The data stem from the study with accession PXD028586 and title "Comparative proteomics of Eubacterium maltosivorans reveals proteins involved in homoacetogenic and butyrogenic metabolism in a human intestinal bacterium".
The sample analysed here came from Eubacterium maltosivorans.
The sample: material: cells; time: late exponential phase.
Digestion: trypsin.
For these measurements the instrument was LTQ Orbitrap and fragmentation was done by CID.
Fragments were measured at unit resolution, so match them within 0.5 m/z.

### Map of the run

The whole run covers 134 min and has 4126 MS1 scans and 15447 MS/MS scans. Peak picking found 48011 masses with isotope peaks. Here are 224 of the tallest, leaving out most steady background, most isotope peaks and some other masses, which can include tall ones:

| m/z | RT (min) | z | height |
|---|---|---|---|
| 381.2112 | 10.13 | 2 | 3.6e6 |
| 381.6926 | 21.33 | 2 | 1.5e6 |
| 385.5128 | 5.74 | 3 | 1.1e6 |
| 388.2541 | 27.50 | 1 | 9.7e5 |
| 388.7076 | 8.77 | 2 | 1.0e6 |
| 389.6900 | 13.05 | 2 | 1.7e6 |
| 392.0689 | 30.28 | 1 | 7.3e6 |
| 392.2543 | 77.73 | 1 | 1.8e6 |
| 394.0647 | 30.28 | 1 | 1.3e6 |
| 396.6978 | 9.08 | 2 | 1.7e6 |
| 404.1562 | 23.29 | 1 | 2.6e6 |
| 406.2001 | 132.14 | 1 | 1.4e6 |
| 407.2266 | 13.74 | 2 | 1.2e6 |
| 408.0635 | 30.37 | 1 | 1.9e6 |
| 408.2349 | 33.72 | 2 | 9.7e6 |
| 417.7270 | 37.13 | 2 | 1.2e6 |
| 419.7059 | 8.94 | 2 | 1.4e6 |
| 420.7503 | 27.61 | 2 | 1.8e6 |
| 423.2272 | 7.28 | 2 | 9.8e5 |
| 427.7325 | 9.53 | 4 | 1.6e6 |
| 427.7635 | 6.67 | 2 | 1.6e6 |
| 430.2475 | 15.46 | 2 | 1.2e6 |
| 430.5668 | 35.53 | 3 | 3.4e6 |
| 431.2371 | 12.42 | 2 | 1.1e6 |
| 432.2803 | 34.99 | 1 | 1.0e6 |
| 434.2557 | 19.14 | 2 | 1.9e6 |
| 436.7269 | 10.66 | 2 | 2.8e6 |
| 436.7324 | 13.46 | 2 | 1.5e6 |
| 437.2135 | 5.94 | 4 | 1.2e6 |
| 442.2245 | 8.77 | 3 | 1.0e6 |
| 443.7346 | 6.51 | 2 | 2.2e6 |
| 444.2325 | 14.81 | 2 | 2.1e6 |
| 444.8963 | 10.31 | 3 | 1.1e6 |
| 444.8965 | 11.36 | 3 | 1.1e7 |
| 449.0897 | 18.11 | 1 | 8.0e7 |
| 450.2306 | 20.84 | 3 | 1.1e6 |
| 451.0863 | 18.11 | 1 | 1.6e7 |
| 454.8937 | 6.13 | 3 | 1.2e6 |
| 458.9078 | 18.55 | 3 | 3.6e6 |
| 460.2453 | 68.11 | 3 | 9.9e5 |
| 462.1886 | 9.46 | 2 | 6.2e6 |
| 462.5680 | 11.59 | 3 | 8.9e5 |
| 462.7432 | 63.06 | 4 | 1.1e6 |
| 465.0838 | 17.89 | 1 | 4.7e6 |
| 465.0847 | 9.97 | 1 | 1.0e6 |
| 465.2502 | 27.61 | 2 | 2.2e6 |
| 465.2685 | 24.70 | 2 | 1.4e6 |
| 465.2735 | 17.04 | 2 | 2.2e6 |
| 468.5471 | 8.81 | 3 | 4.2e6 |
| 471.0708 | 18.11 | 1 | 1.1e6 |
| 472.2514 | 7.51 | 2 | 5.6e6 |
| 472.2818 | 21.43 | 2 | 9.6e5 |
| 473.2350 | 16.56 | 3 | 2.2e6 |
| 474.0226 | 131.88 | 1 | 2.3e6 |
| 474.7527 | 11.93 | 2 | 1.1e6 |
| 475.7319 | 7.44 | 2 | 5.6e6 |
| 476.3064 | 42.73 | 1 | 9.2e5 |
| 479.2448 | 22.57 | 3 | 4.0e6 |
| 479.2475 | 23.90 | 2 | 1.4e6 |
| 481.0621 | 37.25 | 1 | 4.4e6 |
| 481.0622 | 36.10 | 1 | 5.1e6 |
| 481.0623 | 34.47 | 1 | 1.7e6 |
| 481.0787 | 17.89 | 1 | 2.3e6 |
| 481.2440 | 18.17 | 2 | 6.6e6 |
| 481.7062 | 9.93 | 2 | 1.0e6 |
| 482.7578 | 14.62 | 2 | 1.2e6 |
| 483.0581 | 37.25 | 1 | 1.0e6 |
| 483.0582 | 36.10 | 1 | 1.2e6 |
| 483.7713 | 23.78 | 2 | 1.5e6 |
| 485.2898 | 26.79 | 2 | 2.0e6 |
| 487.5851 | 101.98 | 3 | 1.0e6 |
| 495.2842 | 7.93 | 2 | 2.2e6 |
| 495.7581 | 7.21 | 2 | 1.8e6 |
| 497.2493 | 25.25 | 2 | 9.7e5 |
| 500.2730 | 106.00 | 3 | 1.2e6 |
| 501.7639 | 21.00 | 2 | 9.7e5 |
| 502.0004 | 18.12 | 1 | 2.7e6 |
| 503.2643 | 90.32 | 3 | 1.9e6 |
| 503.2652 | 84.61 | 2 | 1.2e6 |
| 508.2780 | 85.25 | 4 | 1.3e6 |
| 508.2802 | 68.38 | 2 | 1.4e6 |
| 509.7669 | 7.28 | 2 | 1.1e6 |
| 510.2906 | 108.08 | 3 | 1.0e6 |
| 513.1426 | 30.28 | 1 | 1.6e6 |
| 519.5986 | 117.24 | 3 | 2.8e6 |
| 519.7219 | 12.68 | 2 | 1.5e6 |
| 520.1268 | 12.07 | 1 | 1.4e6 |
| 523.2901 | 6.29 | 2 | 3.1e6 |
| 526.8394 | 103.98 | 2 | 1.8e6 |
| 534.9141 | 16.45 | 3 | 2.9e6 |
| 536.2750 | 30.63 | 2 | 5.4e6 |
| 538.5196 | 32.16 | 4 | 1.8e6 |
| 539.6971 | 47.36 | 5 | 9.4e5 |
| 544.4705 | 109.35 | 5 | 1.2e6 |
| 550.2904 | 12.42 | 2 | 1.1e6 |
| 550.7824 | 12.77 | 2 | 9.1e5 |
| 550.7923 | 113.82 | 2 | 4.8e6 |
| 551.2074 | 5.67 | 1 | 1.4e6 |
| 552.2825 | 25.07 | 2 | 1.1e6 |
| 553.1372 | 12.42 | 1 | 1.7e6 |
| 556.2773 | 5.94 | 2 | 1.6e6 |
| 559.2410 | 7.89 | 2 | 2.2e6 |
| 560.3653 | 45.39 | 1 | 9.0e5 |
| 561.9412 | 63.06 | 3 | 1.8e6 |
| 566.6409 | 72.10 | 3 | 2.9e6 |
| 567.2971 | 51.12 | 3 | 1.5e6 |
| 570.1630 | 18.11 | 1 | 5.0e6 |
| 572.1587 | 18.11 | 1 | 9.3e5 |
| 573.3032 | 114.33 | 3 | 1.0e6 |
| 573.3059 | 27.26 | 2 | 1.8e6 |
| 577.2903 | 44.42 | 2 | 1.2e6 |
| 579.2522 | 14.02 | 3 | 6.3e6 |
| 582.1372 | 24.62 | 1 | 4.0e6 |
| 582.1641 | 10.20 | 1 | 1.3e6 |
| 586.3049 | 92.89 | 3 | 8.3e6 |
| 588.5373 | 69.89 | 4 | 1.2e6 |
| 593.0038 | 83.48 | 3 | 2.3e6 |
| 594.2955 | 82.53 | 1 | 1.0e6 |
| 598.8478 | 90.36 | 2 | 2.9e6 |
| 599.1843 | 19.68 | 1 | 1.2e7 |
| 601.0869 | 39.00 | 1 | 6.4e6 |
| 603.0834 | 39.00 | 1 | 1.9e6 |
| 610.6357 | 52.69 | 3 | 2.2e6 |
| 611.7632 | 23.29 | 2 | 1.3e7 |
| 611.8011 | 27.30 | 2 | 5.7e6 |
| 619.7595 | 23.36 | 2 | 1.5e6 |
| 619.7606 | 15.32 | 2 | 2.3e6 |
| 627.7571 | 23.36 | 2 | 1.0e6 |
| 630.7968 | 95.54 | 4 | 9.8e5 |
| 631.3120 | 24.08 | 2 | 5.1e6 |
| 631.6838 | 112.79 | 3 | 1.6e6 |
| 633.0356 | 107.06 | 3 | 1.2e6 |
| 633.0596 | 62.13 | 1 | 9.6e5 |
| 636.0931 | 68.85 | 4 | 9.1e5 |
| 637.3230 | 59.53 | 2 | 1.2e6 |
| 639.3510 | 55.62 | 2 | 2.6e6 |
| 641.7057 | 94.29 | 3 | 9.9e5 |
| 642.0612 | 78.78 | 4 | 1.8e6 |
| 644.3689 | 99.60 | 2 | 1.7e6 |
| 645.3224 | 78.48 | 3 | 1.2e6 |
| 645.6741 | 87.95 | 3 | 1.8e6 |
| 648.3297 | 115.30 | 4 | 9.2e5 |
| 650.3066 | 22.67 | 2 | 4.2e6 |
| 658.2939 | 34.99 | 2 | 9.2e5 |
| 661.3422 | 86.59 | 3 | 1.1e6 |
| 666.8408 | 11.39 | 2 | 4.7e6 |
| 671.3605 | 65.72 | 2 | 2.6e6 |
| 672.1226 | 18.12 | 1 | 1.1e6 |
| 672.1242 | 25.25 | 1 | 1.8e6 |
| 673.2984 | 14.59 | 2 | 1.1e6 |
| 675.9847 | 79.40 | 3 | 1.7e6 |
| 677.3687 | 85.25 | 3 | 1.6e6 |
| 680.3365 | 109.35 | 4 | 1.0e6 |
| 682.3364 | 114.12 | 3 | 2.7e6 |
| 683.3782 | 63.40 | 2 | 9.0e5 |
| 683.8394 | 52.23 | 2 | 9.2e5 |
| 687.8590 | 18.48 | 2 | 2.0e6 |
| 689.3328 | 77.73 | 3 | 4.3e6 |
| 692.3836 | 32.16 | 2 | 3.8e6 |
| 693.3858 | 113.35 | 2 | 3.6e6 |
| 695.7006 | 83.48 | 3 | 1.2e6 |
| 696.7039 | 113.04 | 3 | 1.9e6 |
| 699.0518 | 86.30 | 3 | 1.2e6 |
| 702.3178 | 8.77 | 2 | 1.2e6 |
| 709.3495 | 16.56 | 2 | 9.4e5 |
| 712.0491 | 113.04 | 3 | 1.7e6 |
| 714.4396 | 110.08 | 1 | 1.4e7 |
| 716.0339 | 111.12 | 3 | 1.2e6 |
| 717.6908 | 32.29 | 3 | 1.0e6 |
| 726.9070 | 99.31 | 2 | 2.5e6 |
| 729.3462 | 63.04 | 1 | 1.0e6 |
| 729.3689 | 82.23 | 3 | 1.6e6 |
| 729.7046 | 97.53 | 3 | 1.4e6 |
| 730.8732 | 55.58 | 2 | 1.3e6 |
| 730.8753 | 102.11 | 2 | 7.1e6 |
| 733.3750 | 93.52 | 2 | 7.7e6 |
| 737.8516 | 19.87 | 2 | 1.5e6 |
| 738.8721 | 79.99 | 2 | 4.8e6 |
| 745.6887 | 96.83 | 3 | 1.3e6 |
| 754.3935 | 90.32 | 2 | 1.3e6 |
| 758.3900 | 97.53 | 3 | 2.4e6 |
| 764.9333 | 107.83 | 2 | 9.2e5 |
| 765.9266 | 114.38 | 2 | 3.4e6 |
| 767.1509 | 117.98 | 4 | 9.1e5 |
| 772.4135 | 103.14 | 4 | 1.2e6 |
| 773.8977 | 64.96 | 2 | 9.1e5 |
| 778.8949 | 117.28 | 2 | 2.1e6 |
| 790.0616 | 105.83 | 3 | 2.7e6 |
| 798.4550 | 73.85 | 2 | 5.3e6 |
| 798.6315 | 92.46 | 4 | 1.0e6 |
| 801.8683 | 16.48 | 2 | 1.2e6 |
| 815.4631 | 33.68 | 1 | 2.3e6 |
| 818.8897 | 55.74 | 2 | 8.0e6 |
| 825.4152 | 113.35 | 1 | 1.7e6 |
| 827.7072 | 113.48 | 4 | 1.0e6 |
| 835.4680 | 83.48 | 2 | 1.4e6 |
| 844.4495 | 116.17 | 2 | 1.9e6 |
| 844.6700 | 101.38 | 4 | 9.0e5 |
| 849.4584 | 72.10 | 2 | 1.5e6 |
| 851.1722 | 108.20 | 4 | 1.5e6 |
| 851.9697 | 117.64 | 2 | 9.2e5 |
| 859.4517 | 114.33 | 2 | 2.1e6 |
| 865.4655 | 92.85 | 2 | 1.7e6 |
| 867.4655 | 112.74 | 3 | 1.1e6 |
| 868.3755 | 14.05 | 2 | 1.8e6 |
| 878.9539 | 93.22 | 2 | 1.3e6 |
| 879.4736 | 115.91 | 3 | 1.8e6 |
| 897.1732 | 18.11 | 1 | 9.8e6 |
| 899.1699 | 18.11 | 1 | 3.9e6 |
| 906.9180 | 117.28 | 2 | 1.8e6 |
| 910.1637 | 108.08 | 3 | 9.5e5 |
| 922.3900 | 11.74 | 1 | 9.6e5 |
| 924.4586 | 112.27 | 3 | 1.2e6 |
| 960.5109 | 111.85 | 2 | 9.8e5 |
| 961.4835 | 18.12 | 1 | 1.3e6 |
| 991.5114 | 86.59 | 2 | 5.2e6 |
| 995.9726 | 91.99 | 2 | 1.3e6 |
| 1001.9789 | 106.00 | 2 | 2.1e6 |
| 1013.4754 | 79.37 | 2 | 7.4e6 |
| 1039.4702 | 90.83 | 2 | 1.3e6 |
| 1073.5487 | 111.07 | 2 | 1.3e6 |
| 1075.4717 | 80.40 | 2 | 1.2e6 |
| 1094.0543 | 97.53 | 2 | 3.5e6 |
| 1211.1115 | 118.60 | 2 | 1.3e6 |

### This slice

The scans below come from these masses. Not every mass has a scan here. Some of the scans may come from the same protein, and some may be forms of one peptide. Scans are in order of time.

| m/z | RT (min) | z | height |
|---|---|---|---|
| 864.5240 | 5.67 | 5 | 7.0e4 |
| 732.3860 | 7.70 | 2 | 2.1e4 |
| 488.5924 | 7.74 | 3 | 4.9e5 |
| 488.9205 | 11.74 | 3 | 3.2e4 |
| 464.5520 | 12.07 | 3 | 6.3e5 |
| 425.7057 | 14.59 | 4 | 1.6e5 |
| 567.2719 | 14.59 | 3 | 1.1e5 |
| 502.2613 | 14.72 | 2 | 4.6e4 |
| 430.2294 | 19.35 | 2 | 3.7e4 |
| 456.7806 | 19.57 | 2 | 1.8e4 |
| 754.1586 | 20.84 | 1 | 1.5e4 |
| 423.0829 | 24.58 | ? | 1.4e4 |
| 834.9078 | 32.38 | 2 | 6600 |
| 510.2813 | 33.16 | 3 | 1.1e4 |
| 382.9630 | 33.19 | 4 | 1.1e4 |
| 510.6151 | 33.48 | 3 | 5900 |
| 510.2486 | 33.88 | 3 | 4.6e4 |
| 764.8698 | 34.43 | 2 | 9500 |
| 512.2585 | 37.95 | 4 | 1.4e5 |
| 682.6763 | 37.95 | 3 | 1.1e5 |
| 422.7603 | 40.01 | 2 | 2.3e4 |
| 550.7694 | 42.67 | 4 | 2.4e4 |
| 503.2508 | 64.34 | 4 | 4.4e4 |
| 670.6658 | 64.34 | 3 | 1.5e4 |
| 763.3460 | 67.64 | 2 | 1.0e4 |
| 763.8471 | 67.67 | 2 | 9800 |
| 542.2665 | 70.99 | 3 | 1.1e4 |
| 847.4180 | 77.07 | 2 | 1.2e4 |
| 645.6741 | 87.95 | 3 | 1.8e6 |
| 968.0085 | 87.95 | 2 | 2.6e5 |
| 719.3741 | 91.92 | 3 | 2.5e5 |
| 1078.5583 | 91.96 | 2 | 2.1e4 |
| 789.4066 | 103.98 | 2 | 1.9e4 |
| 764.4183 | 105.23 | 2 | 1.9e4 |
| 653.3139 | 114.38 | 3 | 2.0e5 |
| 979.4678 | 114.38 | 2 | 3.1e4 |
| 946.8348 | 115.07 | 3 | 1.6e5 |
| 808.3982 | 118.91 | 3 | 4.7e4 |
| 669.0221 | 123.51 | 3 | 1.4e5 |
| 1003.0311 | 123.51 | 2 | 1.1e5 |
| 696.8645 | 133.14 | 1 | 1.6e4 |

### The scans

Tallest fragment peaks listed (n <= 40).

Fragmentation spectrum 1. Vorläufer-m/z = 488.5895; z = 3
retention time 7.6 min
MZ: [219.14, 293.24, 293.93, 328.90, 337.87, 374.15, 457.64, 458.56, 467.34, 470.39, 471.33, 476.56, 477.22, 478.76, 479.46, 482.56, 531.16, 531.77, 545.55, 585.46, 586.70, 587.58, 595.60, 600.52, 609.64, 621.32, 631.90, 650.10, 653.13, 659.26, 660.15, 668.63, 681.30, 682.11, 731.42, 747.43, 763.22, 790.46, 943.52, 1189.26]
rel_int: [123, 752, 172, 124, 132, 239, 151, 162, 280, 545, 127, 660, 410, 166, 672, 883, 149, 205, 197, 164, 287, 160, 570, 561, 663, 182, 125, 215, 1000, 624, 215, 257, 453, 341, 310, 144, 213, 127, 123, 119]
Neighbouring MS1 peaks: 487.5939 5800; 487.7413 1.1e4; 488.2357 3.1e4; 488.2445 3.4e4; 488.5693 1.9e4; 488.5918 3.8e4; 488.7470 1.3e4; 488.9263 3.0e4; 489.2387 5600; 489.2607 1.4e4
Peak identities: 374.15 = y3, 337.87 = y5++, 609.64 = y10++, 790.46 = b7, 595.60 = b10++, 478.76 = y8-H2O++, 219.14 = a2, 545.55 = y9++ or b9++, 659.26 = b11++ or y11++, 482.56 = parent-H2O+++
Proposed peptides:
1) FVKDNADHYVKK 95%

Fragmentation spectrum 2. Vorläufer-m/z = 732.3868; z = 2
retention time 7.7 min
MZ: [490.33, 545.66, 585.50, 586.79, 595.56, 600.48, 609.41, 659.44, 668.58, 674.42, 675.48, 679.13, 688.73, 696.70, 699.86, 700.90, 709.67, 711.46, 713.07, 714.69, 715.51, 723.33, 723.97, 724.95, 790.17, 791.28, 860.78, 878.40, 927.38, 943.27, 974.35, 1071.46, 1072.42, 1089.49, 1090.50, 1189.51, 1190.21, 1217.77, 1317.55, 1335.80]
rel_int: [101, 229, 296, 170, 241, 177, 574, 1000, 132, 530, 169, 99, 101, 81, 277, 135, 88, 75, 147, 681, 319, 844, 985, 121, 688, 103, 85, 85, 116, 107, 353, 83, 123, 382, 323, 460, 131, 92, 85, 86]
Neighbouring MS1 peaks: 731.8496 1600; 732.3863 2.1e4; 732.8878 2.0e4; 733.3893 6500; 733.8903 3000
Peak identities: 674.42 = y5, 974.35 = y8, 1089.49 = y9, 1217.77 = y10, 609.41 = y10++, 490.33 = b4, 790.17 = b7, 927.38 = b8, 1189.51 = b10, 1317.55 = b11, 1071.46 = y9-H2O, 600.48 = y10-H2O++, 545.66 = y9++ or b9++, 1072.42 = b9-H2O or y9-NH3, 723.33 = parent-H2O++, 675.48 = y5 isotope, 791.28 = b7 isotope
Proposed peptides:
1) FVKDNADHYVKK 99%

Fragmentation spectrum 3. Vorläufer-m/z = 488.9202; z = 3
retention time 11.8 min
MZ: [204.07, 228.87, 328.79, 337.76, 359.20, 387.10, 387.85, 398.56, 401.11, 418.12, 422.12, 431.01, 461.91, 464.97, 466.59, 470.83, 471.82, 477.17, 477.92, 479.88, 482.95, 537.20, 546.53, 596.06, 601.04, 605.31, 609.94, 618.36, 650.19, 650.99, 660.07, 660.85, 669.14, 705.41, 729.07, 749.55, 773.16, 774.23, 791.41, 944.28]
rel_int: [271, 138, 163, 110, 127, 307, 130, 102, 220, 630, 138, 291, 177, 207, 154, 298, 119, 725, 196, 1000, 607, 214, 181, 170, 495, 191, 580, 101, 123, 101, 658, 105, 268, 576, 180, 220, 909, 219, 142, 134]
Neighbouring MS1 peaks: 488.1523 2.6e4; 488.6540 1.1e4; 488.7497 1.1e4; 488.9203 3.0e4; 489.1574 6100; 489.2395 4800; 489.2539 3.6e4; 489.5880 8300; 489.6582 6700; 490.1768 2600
Compared with scan 1, the neutral mass is about 0.99 Da heavier. Shared peaks include that scan's b10++, y5++ and y10++.
Peak identities: 337.76 = y5++, 431.01 = y7++, 609.94 = y10++, 605.31 = b5, 791.41 = b7, 464.97 = b8++, 546.53 = b9++, 596.06 = b10++, 660.07 = b11++, 537.20 = y4 or b9-H2O++, 482.95 = parent-H2O+++
Proposed peptides:
1) FVKDN(+0.98)ADHYVKK 95%

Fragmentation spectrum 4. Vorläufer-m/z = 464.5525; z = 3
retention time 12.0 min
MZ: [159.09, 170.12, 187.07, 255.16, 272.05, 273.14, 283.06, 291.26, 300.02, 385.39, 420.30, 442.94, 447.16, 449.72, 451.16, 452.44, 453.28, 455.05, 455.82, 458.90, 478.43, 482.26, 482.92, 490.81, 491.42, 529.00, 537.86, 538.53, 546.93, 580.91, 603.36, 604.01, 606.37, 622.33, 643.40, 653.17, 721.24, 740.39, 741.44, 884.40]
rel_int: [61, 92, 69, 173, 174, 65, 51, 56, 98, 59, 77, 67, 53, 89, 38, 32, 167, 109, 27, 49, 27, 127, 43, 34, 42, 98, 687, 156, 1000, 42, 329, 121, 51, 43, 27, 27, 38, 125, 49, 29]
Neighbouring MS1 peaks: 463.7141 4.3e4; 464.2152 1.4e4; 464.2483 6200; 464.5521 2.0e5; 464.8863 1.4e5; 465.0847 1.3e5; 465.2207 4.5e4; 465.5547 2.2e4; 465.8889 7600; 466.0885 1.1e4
Peak identities: 291.26 = y3, 420.30 = y4, 491.42 = y5, 606.37 = y6, 721.24 = y7, 482.26 = y9++, 546.93 = y10++, 603.36 = y11++, 300.02 = b2, 537.86 = y10-H2O++
Proposed peptides:
1) WIENKDDAEGSK 99%

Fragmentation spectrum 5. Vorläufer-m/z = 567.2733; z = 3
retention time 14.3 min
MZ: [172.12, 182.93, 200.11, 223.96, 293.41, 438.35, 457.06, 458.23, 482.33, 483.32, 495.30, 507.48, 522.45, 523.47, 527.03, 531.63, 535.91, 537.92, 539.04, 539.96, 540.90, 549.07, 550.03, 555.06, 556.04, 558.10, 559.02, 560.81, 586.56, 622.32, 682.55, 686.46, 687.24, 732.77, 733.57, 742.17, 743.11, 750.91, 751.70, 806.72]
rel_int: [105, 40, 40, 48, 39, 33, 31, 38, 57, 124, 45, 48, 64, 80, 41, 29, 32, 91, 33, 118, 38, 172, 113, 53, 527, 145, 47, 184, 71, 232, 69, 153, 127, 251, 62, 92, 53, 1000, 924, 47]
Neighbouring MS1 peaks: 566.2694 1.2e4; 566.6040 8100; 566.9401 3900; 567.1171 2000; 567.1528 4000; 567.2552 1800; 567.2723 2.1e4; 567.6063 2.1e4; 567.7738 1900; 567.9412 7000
Peak identities: 523.47 = y4, 586.56 = y9++, 686.46 = y11++, 750.91 = y12++, 200.11 = b2, 458.23 = b4, 172.12 = a2
Proposed peptides:
1) AQEEAEERYAGYKR 90%

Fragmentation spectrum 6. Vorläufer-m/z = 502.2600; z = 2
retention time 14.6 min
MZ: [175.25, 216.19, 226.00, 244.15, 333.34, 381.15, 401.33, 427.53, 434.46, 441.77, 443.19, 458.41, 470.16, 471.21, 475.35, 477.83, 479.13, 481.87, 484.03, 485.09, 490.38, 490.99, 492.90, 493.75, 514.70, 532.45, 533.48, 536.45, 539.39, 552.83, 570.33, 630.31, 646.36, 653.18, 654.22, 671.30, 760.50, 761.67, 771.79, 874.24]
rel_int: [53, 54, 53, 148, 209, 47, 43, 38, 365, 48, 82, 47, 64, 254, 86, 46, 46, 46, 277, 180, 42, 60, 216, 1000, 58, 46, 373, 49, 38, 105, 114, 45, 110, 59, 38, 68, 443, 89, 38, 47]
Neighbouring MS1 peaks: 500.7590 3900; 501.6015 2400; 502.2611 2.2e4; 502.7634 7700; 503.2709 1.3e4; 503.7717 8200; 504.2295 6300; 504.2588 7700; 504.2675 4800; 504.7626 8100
Peak identities: 175.25 = y1, 333.34 = y3, 434.46 = y4, 533.48 = y5, 646.36 = y6, 760.50 = y7, 244.15 = b2, 471.21 = b4, 570.33 = b5, 671.30 = b6, 226.00 = b2-H2O, 216.19 = a2, 443.19 = a4, 493.75 = parent-H2O++, 761.67 = y7 isotope
Proposed peptides:
1) NENLVTGTR 99%

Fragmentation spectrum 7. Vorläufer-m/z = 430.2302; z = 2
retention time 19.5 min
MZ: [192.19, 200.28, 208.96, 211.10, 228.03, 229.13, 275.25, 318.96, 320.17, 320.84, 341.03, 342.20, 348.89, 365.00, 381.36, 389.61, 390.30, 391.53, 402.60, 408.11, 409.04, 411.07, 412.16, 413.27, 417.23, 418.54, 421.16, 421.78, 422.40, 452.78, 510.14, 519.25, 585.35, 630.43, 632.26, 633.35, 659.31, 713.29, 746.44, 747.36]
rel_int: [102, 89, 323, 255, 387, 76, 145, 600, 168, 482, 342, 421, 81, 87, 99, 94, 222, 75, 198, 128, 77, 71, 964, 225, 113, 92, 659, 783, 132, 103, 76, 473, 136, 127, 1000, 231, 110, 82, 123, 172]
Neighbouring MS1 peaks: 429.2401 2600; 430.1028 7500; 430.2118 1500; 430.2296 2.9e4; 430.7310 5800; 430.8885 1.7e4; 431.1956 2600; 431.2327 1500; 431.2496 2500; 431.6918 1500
Peak identities: 275.25 = y3, 390.30 = y4, 519.25 = y5, 632.26 = y6, 746.44 = y7, 228.03 = b2, 341.03 = b3, 585.35 = b5, 713.29 = b7, 211.10 = b2-NH3, 200.28 = a2 or y2-H2O, 421.16 = parent-H2O++, 633.35 = y6 isotope
Proposed peptides:
1) LNLEDGAK 99%

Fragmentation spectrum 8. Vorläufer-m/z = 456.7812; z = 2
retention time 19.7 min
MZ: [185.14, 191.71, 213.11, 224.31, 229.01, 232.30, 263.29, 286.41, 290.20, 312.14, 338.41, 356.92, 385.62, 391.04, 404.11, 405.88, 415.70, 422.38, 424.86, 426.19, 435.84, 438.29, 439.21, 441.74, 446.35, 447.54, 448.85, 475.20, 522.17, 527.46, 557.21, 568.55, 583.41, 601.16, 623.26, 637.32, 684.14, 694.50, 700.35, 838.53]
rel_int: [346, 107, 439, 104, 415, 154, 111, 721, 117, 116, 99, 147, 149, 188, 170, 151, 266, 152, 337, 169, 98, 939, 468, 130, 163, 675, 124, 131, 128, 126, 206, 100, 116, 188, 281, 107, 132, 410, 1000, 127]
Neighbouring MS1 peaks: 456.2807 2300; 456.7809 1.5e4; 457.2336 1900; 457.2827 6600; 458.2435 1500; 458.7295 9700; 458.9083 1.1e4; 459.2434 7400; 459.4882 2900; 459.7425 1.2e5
Peak identities: 438.29 = y3, 601.16 = y4, 700.35 = y5, 213.11 = b2, 312.14 = b3, 475.20 = b4, 185.14 = a2, 447.54 = parent-H2O++
Proposed peptides:
1) VIVYKYK 75%

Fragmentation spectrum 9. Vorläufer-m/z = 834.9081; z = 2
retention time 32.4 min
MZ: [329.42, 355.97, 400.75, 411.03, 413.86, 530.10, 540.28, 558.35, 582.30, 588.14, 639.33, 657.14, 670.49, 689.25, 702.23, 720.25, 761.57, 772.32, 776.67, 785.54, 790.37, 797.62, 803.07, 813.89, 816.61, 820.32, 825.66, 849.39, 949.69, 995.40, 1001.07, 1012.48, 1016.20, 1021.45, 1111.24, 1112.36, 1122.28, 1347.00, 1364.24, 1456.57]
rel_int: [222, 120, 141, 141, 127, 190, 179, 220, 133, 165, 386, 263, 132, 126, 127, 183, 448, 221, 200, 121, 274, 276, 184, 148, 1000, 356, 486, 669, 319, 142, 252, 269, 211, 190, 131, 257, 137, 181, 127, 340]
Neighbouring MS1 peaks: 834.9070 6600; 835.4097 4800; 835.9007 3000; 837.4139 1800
Peak identities: 849.39 = y9, 1012.48 = y10, 1456.57 = y14, 785.54 = y15++, 558.35 = b5, 657.14 = b6, 820.32 = b7, 1021.45 = b9, 1122.28 = b10, 995.40 = y10-NH3, 411.03 = b4-H2O, 540.28 = b5-H2O, 639.33 = b6-H2O, 530.10 = y6-NH3 or a5, 825.66 = parent-H2O++
Proposed peptides:
1) VLDTEVYSNTGGQASK 99%

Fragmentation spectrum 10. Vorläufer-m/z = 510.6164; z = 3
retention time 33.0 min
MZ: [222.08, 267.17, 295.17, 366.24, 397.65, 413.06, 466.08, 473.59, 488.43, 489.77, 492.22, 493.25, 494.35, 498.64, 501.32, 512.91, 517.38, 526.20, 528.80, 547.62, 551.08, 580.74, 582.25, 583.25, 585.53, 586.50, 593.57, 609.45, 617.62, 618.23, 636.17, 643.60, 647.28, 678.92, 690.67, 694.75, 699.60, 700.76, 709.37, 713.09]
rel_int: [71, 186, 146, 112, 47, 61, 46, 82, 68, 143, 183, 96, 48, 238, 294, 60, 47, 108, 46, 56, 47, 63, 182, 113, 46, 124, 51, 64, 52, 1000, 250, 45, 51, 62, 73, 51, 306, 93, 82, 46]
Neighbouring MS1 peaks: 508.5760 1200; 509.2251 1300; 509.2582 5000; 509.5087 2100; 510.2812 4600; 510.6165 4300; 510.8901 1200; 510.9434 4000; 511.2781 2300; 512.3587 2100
Peak identities: 526.20 = y9++, 582.25 = y10++, 618.23 = y11++, 699.60 = y12++, 295.17 = b2, 366.24 = b3, 267.17 = a2
Proposed peptides:
1) MYAIIKTGGKQYR at M+1 55%

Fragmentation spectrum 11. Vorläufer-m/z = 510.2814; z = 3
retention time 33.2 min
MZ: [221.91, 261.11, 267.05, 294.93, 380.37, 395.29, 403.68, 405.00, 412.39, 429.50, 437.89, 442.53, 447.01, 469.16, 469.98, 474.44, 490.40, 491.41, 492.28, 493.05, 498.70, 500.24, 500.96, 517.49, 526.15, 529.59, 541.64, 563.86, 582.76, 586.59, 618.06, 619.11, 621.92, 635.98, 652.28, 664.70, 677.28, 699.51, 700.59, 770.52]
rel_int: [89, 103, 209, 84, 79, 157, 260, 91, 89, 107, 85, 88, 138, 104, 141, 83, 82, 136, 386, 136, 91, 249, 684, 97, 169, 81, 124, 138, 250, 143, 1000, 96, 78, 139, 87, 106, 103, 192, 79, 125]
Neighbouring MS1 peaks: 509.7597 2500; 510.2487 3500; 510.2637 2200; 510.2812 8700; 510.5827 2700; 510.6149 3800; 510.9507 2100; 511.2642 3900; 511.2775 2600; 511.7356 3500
Peak identities: 469.16 = y8++, 526.15 = y9++, 618.06 = y11++, 699.51 = y12++, 294.93 = b2, 267.05 = a2
Proposed peptides:
1) MYAIIKTGGKQYR 99%

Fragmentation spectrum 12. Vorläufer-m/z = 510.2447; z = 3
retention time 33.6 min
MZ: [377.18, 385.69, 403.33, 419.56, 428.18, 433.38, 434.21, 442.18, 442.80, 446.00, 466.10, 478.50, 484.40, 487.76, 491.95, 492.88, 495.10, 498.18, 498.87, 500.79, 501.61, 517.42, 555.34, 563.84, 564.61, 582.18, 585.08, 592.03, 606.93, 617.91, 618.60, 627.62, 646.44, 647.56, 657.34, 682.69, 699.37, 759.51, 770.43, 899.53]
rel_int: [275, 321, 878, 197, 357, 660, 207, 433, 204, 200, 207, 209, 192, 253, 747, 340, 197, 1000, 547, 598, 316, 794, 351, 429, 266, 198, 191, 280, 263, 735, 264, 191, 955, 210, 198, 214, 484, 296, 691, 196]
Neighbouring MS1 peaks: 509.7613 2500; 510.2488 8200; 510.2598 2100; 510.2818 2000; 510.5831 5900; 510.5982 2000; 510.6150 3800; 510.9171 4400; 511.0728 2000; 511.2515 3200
Peak identities: 403.33 = y3, 517.42 = y4, 646.44 = y5, 759.51 = y6, 627.62 = y11++, 484.40 = b4, 770.43 = b7, 385.69 = b7++, 442.18 = b8++, 563.84 = b10++, 618.60 = y11-H2O++, 647.56 = y5 isotope
Proposed peptides:
1) FQHATGQLENPMR 90%

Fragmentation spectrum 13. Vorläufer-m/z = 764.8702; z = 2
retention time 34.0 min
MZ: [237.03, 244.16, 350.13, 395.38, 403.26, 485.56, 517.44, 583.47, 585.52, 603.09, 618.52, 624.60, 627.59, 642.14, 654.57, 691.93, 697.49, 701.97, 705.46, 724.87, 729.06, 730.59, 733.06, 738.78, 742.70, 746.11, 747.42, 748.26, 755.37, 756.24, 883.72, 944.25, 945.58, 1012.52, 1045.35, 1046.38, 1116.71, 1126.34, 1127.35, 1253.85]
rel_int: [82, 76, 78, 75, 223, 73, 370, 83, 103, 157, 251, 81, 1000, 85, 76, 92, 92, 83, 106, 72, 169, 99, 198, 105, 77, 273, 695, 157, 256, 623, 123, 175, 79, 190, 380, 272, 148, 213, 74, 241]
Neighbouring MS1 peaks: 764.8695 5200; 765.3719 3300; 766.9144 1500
Same neutral mass as scan 12, at another charge and at about the same time. Recurring here: scan 12's y3, y4 and y11++.
Peak identities: 403.26 = y3, 517.44 = y4, 1045.35 = y9, 1116.71 = y10, 1253.85 = y11, 627.59 = y11++, 585.52 = b5, 883.72 = b8, 1012.52 = b9, 618.52 = y11-H2O++, 395.38 = b3-H2O, 756.24 = parent-H2O++, 1046.38 = y9 isotope
Proposed peptides:
1) FQHATGQLENPMR 99%

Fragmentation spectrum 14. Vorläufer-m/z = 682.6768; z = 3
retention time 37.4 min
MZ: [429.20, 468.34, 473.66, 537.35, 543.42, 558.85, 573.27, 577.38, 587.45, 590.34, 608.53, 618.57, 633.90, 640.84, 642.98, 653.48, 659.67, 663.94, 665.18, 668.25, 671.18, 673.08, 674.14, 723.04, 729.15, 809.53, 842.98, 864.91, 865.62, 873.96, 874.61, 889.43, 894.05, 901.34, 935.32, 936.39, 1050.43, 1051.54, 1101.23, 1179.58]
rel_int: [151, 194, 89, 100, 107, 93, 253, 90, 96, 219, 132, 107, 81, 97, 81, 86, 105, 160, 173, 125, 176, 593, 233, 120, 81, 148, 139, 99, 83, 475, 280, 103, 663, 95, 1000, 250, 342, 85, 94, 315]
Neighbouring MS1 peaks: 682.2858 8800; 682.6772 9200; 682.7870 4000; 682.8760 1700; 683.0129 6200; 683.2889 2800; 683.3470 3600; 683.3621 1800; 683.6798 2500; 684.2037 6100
Peak identities: 673.08 = y7, 473.66 = y10++, 573.27 = y12++, 809.53 = y16++, 873.96 = y17++, 429.20 = b3, 671.18 = b5, 901.34 = b7, 1101.23 = b9, 723.04 = b13++, 894.05 = b17++, 674.14 = y7 isotope
Proposed peptides:
1) WIENKDDAEGSKAAAAELK 99%

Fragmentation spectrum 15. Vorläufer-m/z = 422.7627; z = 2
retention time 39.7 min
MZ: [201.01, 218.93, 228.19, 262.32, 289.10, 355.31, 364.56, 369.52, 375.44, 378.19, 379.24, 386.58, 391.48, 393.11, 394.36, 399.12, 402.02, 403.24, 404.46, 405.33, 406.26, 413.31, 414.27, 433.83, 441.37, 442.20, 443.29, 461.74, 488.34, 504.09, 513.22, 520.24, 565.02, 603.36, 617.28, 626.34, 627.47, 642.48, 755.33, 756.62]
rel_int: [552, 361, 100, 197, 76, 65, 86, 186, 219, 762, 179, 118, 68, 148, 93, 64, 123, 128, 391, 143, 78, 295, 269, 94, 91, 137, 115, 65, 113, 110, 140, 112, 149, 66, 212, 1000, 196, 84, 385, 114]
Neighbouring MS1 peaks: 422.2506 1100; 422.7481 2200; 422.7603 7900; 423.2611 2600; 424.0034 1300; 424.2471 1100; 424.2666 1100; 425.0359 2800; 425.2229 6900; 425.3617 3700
Peak identities: 218.93 = y2, 403.24 = y4, 504.09 = y5, 617.28 = y6, 228.19 = b2, 442.20 = b4, 513.22 = b5, 626.34 = b6, 755.33 = b7, 378.19 = b7++, 201.01 = y2-H2O, 627.47 = b6 isotope
Proposed peptides:
1) VKITAIEA 99%

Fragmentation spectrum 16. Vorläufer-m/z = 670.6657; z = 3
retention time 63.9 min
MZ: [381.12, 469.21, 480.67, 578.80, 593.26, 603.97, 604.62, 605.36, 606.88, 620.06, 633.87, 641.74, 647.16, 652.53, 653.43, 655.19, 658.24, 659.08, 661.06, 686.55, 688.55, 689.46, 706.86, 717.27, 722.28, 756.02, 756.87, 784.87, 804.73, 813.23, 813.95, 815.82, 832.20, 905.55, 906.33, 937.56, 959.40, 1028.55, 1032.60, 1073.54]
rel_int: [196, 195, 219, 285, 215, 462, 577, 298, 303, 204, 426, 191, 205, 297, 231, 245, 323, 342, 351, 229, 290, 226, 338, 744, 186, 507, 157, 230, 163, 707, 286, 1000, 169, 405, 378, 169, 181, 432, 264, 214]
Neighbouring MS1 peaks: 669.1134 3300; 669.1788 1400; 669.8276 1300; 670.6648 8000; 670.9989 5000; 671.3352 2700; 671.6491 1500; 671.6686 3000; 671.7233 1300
Peak identities: 381.12 = y3, 593.26 = y5, 722.28 = y6, 937.56 = y8, 469.21 = y8++, 633.87 = y11++, 756.02 = y13++, 813.23 = y14++, 905.55 = y16++, 603.97 = y16+++, 647.16 = y17+++, 1073.54 = b10, 815.82 = b15++
Proposed peptides:
1) AEGKNPFTLDSKEPDFSK 99%

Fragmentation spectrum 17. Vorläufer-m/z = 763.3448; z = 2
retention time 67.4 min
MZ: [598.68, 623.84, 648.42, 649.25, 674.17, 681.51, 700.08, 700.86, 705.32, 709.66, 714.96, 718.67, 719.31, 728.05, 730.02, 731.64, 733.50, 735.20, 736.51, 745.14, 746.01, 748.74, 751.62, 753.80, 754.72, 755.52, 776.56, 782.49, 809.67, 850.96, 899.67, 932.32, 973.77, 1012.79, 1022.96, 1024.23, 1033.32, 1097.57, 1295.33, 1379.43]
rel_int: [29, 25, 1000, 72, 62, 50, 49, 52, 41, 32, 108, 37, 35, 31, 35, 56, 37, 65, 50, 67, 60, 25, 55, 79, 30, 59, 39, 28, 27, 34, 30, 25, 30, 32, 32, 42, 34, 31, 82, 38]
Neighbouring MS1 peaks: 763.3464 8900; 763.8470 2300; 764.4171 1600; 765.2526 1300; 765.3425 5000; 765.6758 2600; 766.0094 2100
Peak identities: -
Proposed peptides: no confident match

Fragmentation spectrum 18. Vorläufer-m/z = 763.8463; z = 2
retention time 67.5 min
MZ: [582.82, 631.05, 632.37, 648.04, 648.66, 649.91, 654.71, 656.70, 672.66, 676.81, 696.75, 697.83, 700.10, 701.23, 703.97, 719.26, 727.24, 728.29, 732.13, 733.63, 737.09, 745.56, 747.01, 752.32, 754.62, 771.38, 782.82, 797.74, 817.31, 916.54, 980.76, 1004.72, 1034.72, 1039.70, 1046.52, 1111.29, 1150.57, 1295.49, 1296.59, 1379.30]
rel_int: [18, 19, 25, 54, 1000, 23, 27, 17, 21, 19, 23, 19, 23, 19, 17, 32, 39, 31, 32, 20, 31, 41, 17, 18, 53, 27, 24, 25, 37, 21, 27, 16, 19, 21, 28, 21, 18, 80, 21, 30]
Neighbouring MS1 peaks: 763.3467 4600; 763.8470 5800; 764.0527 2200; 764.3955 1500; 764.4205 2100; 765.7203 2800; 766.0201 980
Peak identities: 1111.29 = y10, 1295.49 = y12, 648.66 = y12++, 1046.52 = b10, 1379.30 = b13, 1296.59 = y12 isotope
Proposed peptides:
1) TEPSMNDSAIDFAK at M+1 50%

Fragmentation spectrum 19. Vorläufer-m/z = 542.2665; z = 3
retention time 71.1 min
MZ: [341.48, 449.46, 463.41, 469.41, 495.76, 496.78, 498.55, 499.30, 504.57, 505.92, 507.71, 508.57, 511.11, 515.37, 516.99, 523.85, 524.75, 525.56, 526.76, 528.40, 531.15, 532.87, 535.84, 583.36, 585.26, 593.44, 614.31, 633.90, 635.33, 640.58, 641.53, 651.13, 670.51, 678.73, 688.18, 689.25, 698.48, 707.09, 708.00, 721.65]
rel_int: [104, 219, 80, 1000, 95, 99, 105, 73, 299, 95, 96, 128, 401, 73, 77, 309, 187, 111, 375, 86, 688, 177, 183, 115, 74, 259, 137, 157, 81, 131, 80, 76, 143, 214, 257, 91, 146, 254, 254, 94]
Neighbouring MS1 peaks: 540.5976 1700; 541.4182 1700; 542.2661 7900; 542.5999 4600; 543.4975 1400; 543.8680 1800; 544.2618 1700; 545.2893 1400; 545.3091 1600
Compared with scan 16, the neutral mass is about 385.20 Da lighter. Recurring here: scan 16's y5, y8++ and y11++.
Peak identities: 593.44 = y5, 469.41 = y8++, 526.76 = y9++, 583.36 = y10++, 633.90 = y11++, 516.99 = b9++
Proposed peptides:
1) NPFTLDSKEPDFSK 99%

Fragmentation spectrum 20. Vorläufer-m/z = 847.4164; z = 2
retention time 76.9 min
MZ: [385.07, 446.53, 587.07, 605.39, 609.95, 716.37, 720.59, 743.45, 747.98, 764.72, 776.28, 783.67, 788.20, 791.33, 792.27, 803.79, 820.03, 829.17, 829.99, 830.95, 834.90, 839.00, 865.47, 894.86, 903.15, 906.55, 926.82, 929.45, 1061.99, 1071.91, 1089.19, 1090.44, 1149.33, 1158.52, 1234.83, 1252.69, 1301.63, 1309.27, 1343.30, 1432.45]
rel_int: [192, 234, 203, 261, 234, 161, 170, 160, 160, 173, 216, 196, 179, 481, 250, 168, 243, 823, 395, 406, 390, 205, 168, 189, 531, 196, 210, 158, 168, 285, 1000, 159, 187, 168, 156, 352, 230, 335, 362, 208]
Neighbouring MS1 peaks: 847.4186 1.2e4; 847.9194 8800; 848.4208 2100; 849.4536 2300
Peak identities: 788.20 = y7, 903.15 = y8, 1089.19 = y10, 1252.69 = y11, 1309.27 = y12, 776.28 = y14++, 385.07 = b4, 605.39 = b6, 791.33 = b8, 906.55 = b9, 1149.33 = b11, 1432.45 = b14, 587.07 = b6-H2O, 792.27 = b8 isotope
Proposed peptides:
1) AALEGYSVDDQVLADK 99%

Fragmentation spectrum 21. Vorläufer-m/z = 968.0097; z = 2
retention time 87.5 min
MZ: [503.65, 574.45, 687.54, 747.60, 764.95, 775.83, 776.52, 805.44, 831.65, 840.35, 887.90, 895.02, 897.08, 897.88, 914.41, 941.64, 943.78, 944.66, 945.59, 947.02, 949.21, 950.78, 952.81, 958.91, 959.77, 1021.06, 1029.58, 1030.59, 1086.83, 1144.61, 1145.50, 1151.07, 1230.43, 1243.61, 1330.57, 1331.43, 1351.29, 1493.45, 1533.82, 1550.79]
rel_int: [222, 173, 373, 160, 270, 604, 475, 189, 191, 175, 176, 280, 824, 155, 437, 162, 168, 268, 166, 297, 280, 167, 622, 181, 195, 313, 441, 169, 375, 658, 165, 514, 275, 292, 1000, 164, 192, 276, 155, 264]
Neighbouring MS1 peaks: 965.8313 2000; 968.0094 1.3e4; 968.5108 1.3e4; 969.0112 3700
Relative to scan 20, the neutral mass is about 241.19 Da heavier. Moved by the same mass, divided by the ion's charge: scan 20's y7 to 1029.58 (y9 here), y8 to 1144.61 (y10 here), y10 to 1330.57 (y12 here), y12 to 1550.79 (y14 here), y14++ to 897.08 (y16++ here).
Peak identities: 574.45 = y5, 687.54 = y6, 914.41 = y8, 1029.58 = y9, 1144.61 = y10, 1243.61 = y11, 1330.57 = y12, 747.60 = y13++, 1550.79 = y14, 775.83 = y14++, 840.35 = y15++, 897.08 = y16++, 895.02 = b17++, 1533.82 = y14-NH3, 1230.43 = b12-H2O, 958.91 = parent-H2O++, 959.77 = parent-NH3++, 1030.59 = y9 isotope, 1145.50 = y10 isotope, 1331.43 = y12 isotope
Proposed peptides:
1) AALEGYSVDDQVLADKLK 99%

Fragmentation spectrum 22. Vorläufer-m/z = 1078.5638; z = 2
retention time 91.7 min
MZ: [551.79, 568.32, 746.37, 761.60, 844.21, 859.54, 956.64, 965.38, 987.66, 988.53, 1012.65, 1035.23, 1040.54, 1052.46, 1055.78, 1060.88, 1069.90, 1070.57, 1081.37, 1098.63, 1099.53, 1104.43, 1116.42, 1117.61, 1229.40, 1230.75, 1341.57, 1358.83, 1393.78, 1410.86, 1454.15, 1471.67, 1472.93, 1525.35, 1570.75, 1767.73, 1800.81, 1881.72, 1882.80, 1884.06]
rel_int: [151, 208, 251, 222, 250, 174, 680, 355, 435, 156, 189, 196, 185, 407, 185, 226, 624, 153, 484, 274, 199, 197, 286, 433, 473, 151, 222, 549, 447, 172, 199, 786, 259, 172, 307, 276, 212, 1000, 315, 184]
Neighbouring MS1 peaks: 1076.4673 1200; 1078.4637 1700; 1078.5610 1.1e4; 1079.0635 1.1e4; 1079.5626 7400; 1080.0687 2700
Peak identities: 746.37 = y7, 859.54 = y8, 987.66 = y9, 1116.42 = y10, 1229.40 = y11, 1358.83 = y12, 1471.67 = y13, 1570.75 = y14, 1800.81 = y16, 965.38 = y17++, 1040.54 = b9, 1410.86 = b12, 1881.72 = b16, 1341.57 = y12-NH3, 568.32 = b5-H2O, 1069.90 = parent-H2O++, 988.53 = y9 isotope, 1882.80 = b16 isotope
Proposed peptides:
1) VQQDDVIEIEKLNLEDGAK 99%

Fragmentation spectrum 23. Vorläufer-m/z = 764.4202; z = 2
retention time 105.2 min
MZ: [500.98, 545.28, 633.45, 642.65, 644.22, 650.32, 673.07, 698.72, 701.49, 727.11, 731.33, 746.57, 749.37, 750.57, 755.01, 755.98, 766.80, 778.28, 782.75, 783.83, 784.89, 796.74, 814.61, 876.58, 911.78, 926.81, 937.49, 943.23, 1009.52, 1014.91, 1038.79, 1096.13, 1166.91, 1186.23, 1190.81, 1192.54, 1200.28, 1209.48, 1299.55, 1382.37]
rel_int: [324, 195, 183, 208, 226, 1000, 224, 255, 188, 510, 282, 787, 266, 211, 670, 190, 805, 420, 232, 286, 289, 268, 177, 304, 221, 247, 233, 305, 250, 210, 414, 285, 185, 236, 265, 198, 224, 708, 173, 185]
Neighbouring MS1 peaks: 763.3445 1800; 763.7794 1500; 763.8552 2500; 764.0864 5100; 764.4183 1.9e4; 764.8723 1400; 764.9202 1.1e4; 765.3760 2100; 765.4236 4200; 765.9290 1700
Peak identities: 701.49 = y6, 814.61 = y7, 943.23 = y8, 1299.55 = y12, 650.32 = y12++, 937.49 = b9-H2O, 755.01 = parent-H2O++
Proposed peptides:
1) VELGDAEIQEIIAK 90%

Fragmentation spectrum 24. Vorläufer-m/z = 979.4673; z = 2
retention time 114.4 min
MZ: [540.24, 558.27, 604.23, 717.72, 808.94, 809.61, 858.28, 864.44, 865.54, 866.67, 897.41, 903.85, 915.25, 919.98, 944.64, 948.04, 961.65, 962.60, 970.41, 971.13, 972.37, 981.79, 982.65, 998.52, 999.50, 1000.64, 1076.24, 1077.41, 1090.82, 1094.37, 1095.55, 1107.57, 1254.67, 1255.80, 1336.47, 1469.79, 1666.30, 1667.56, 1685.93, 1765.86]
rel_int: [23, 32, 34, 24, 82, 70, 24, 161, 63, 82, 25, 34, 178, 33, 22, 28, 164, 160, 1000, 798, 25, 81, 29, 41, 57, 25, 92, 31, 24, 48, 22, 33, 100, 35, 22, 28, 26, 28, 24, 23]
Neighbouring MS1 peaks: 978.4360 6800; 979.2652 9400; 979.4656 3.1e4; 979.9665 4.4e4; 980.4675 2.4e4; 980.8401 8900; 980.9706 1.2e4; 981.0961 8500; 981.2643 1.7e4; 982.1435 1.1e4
Peak identities: 604.23 = y5, 864.44 = y7, 1107.57 = y9, 1254.67 = y10, 1469.79 = y12, 808.94 = y13++, 866.67 = y14++, 915.25 = y15++, 1094.37 = b9, 558.27 = b5-H2O, 1076.24 = b9-H2O, 1336.47 = b11-H2O, 1667.56 = b14-NH3, 1765.86 = b15-H2O, 961.65 = y8-H2O or b8-H2O, 970.41 = parent-H2O++, 865.54 = y7 isotope, 1095.55 = b9 isotope, 1255.80 = y10 isotope
Proposed peptides:
1) EPDFSKFQDFINSEVR 99%

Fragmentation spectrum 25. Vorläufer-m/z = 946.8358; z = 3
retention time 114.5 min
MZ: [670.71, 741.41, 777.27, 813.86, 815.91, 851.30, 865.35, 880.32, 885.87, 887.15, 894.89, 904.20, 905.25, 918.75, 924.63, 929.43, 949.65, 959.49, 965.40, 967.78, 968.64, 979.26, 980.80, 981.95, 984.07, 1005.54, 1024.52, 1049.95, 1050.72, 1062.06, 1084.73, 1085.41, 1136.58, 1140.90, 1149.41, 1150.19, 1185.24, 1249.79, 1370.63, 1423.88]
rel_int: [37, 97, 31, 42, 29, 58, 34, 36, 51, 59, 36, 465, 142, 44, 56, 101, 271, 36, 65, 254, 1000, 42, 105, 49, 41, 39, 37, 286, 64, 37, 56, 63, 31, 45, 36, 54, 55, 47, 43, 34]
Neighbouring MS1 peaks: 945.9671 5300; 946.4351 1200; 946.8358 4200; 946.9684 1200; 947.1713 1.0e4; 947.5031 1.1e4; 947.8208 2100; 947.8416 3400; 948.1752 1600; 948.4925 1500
Peak identities: 1370.63 = y12, 967.78 = y18++, 1049.95 = y19++, 1185.24 = y22++, 1249.79 = y23++, 741.41 = b7, 904.20 = b8, 1005.54 = y9-H2O, 905.25 = b8 isotope
Proposed peptides:
1) VLQEAEAYPGPSLIIAYAPC(+71.04)INHGIK 90%

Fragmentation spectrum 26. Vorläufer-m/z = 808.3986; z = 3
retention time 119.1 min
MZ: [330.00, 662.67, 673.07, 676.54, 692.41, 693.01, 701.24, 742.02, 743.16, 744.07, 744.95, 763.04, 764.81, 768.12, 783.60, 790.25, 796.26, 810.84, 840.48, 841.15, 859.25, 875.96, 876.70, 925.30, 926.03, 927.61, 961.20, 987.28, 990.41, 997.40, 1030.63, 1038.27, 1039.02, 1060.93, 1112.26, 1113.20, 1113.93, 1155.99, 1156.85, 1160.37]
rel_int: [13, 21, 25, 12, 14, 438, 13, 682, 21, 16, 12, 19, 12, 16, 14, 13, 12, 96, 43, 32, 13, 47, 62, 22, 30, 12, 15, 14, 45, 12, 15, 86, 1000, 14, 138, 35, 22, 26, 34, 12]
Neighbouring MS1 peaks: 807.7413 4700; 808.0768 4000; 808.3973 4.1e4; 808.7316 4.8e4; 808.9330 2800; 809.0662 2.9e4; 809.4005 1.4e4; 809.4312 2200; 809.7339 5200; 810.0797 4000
Peak identities: 1160.37 = y10, 662.67 = y11++, 840.48 = y14++, 875.96 = y15++, 925.30 = y16++, 1038.27 = y18++, 693.01 = y18+++, 1112.26 = y19++, 742.02 = y19+++, 673.07 = b6, 841.15 = b8-H2O
Proposed peptides:
1) LSFPEVADQLYAKAQEEAEER 90%

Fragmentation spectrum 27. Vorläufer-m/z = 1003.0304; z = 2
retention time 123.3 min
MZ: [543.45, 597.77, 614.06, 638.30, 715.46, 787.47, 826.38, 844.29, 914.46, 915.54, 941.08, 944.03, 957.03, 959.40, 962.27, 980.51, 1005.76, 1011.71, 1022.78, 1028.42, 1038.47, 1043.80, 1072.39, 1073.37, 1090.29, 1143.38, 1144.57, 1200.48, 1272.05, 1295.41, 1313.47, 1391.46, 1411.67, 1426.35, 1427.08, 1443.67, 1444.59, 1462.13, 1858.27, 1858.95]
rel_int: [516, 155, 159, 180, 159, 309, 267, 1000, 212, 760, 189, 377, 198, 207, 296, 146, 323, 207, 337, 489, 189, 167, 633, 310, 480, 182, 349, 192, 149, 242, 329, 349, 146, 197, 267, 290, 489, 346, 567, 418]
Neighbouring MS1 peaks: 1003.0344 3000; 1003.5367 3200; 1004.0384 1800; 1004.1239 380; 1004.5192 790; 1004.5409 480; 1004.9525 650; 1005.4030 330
Peak identities: 543.45 = y5, 614.06 = y6, 715.46 = y7, 844.29 = y8, 915.54 = y9, 1028.42 = y10, 1200.48 = y12, 1313.47 = y13, 1090.29 = b10, 1391.46 = b13, 1858.95 = b18, 826.38 = y8-H2O, 959.40 = b9-H2O, 1072.39 = b10-H2O, 1143.38 = b11-H2O, 1444.59 = b14-H2O, 1073.37 = b10-H2O isotope
Proposed peptides:
1) ETIANYLTAIAETAPEAVK 99%

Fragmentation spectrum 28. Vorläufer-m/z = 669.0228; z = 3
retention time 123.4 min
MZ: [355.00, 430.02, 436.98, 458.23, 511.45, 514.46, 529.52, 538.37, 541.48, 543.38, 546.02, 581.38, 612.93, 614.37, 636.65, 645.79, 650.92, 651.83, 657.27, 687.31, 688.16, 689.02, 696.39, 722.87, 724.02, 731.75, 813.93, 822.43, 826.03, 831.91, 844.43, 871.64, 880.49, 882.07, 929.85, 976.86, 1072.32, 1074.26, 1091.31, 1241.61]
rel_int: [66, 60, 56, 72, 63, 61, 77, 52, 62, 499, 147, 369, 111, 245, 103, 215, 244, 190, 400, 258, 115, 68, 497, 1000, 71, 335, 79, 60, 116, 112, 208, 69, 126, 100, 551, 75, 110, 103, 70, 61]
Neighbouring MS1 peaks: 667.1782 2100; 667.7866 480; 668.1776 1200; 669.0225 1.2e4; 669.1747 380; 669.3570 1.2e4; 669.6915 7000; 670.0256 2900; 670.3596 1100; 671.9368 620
The same neutral mass as scan 27, at another charge and at about the same time. Shared peaks include scan 27's y5, y6 and y8.
Peak identities: 543.38 = y5, 614.37 = y6, 844.43 = y8, 458.23 = y9++, 657.27 = y13++, 831.91 = y16++, 529.52 = b5, 546.02 = b10++, 581.38 = b11++, 645.79 = b12++, 696.39 = b13++, 731.75 = b14++, 880.49 = b17++, 929.85 = b18++, 541.48 = y11-H2O++, 822.43 = y16-H2O++, 687.31 = b13-H2O++, 722.87 = b14-H2O++, 871.64 = b17-H2O++
Proposed peptides:
1) ETIANYLTAIAETAPEAVK 90%

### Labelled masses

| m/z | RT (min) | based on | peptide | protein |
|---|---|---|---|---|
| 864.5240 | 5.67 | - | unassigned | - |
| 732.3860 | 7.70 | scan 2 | FVKDNADHYVKK | nifJ |
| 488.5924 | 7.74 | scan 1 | FVKDNADHYVKK | nifJ |
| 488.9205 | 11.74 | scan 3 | FVKDN(+0.98)ADHYVKK | nifJ |
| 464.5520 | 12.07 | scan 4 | WIENKDDAEGSK | nifJ |
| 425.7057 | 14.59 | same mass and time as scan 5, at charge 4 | AQEEAEERYAGYKR | nifJ |
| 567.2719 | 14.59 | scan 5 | AQEEAEERYAGYKR | nifJ |
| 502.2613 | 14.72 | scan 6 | NENLVTGTR | Peptidase C1A papain C-terminal domain-containing protein (A0A4P9C765) |
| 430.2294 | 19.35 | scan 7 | LNLEDGAK | rplU |
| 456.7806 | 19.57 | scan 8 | VIVYKYK (uncertain) | rplU, if the peptide is right |
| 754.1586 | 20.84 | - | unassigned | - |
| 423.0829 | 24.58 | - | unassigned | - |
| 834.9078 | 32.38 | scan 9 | VLDTEVYSNTGGQASK | nifJ |
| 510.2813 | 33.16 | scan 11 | MYAIIKTGGKQYR | rplU |
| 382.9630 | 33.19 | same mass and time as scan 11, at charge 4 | MYAIIKTGGKQYR | rplU |
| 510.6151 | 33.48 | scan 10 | MYAIIKTGGKQYR at M+1 (uncertain) | rplU, if the peptide is right |
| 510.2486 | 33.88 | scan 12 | FQHATGQLENPMR | rpmC |
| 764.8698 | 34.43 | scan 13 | FQHATGQLENPMR | rpmC |
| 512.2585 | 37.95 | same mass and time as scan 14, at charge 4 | WIENKDDAEGSKAAAAELK | nifJ |
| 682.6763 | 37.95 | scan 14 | WIENKDDAEGSKAAAAELK | nifJ |
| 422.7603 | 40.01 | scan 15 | VKITAIEA | rplU |
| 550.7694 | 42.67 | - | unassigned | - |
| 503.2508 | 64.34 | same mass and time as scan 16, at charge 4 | AEGKNPFTLDSKEPDFSK | nifJ |
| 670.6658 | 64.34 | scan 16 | AEGKNPFTLDSKEPDFSK | nifJ |
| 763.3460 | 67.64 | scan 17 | unassigned | - |
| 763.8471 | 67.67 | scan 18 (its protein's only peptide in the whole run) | TEPSMNDSAIDFAK at M+1 (only a guess) | Uncharacterized protein (A0A4P9C3B2), if the peptide is right (rests on one peptide) |
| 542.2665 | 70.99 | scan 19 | NPFTLDSKEPDFSK | nifJ |
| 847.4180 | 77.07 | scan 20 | AALEGYSVDDQVLADK | nifJ |
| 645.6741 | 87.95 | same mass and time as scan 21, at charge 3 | AALEGYSVDDQVLADKLK | nifJ |
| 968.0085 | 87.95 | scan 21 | AALEGYSVDDQVLADKLK | nifJ |
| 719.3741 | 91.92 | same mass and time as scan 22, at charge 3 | VQQDDVIEIEKLNLEDGAK | rplU |
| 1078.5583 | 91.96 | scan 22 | VQQDDVIEIEKLNLEDGAK | rplU |
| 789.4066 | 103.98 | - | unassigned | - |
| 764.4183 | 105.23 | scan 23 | VELGDAEIQEIIAK | GatB/YqeY domain-containing protein (A0A4P9CDS7) |
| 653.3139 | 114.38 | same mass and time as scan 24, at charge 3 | EPDFSKFQDFINSEVR | nifJ |
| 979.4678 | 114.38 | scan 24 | EPDFSKFQDFINSEVR | nifJ |
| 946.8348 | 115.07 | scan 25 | VLQEAEAYPGPSLIIAYAPC(+71.04)INHGIK | nifJ |
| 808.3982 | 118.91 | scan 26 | LSFPEVADQLYAKAQEEAEER | nifJ |
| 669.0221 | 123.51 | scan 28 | ETIANYLTAIAETAPEAVK | nifJ |
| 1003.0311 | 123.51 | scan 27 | ETIANYLTAIAETAPEAVK | nifJ |
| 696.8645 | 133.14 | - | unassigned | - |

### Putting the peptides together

- Scans 1, 2, 3, 4, 5, 9, 14, 16, 19, 20, 21, 24, 25, 26, 27 and 28: 13 peptides of Pyruvate:ferredoxin oxidoreductase (nifJ, A0A4P9C5U9). These scans cover residues 889-907, 913-961, 994-1009, 1058-1083, 1113-1140 and 1146-1172 of its 1178 residues.
- Scans 7, 11, 15 and 22: 4 peptides of Large ribosomal subunit protein bL21 (rplU, A0A4P9C3V0). These scans cover residues 1-32 and 97-104 of its 104 residues. Scans 8 and 10 may belong here too.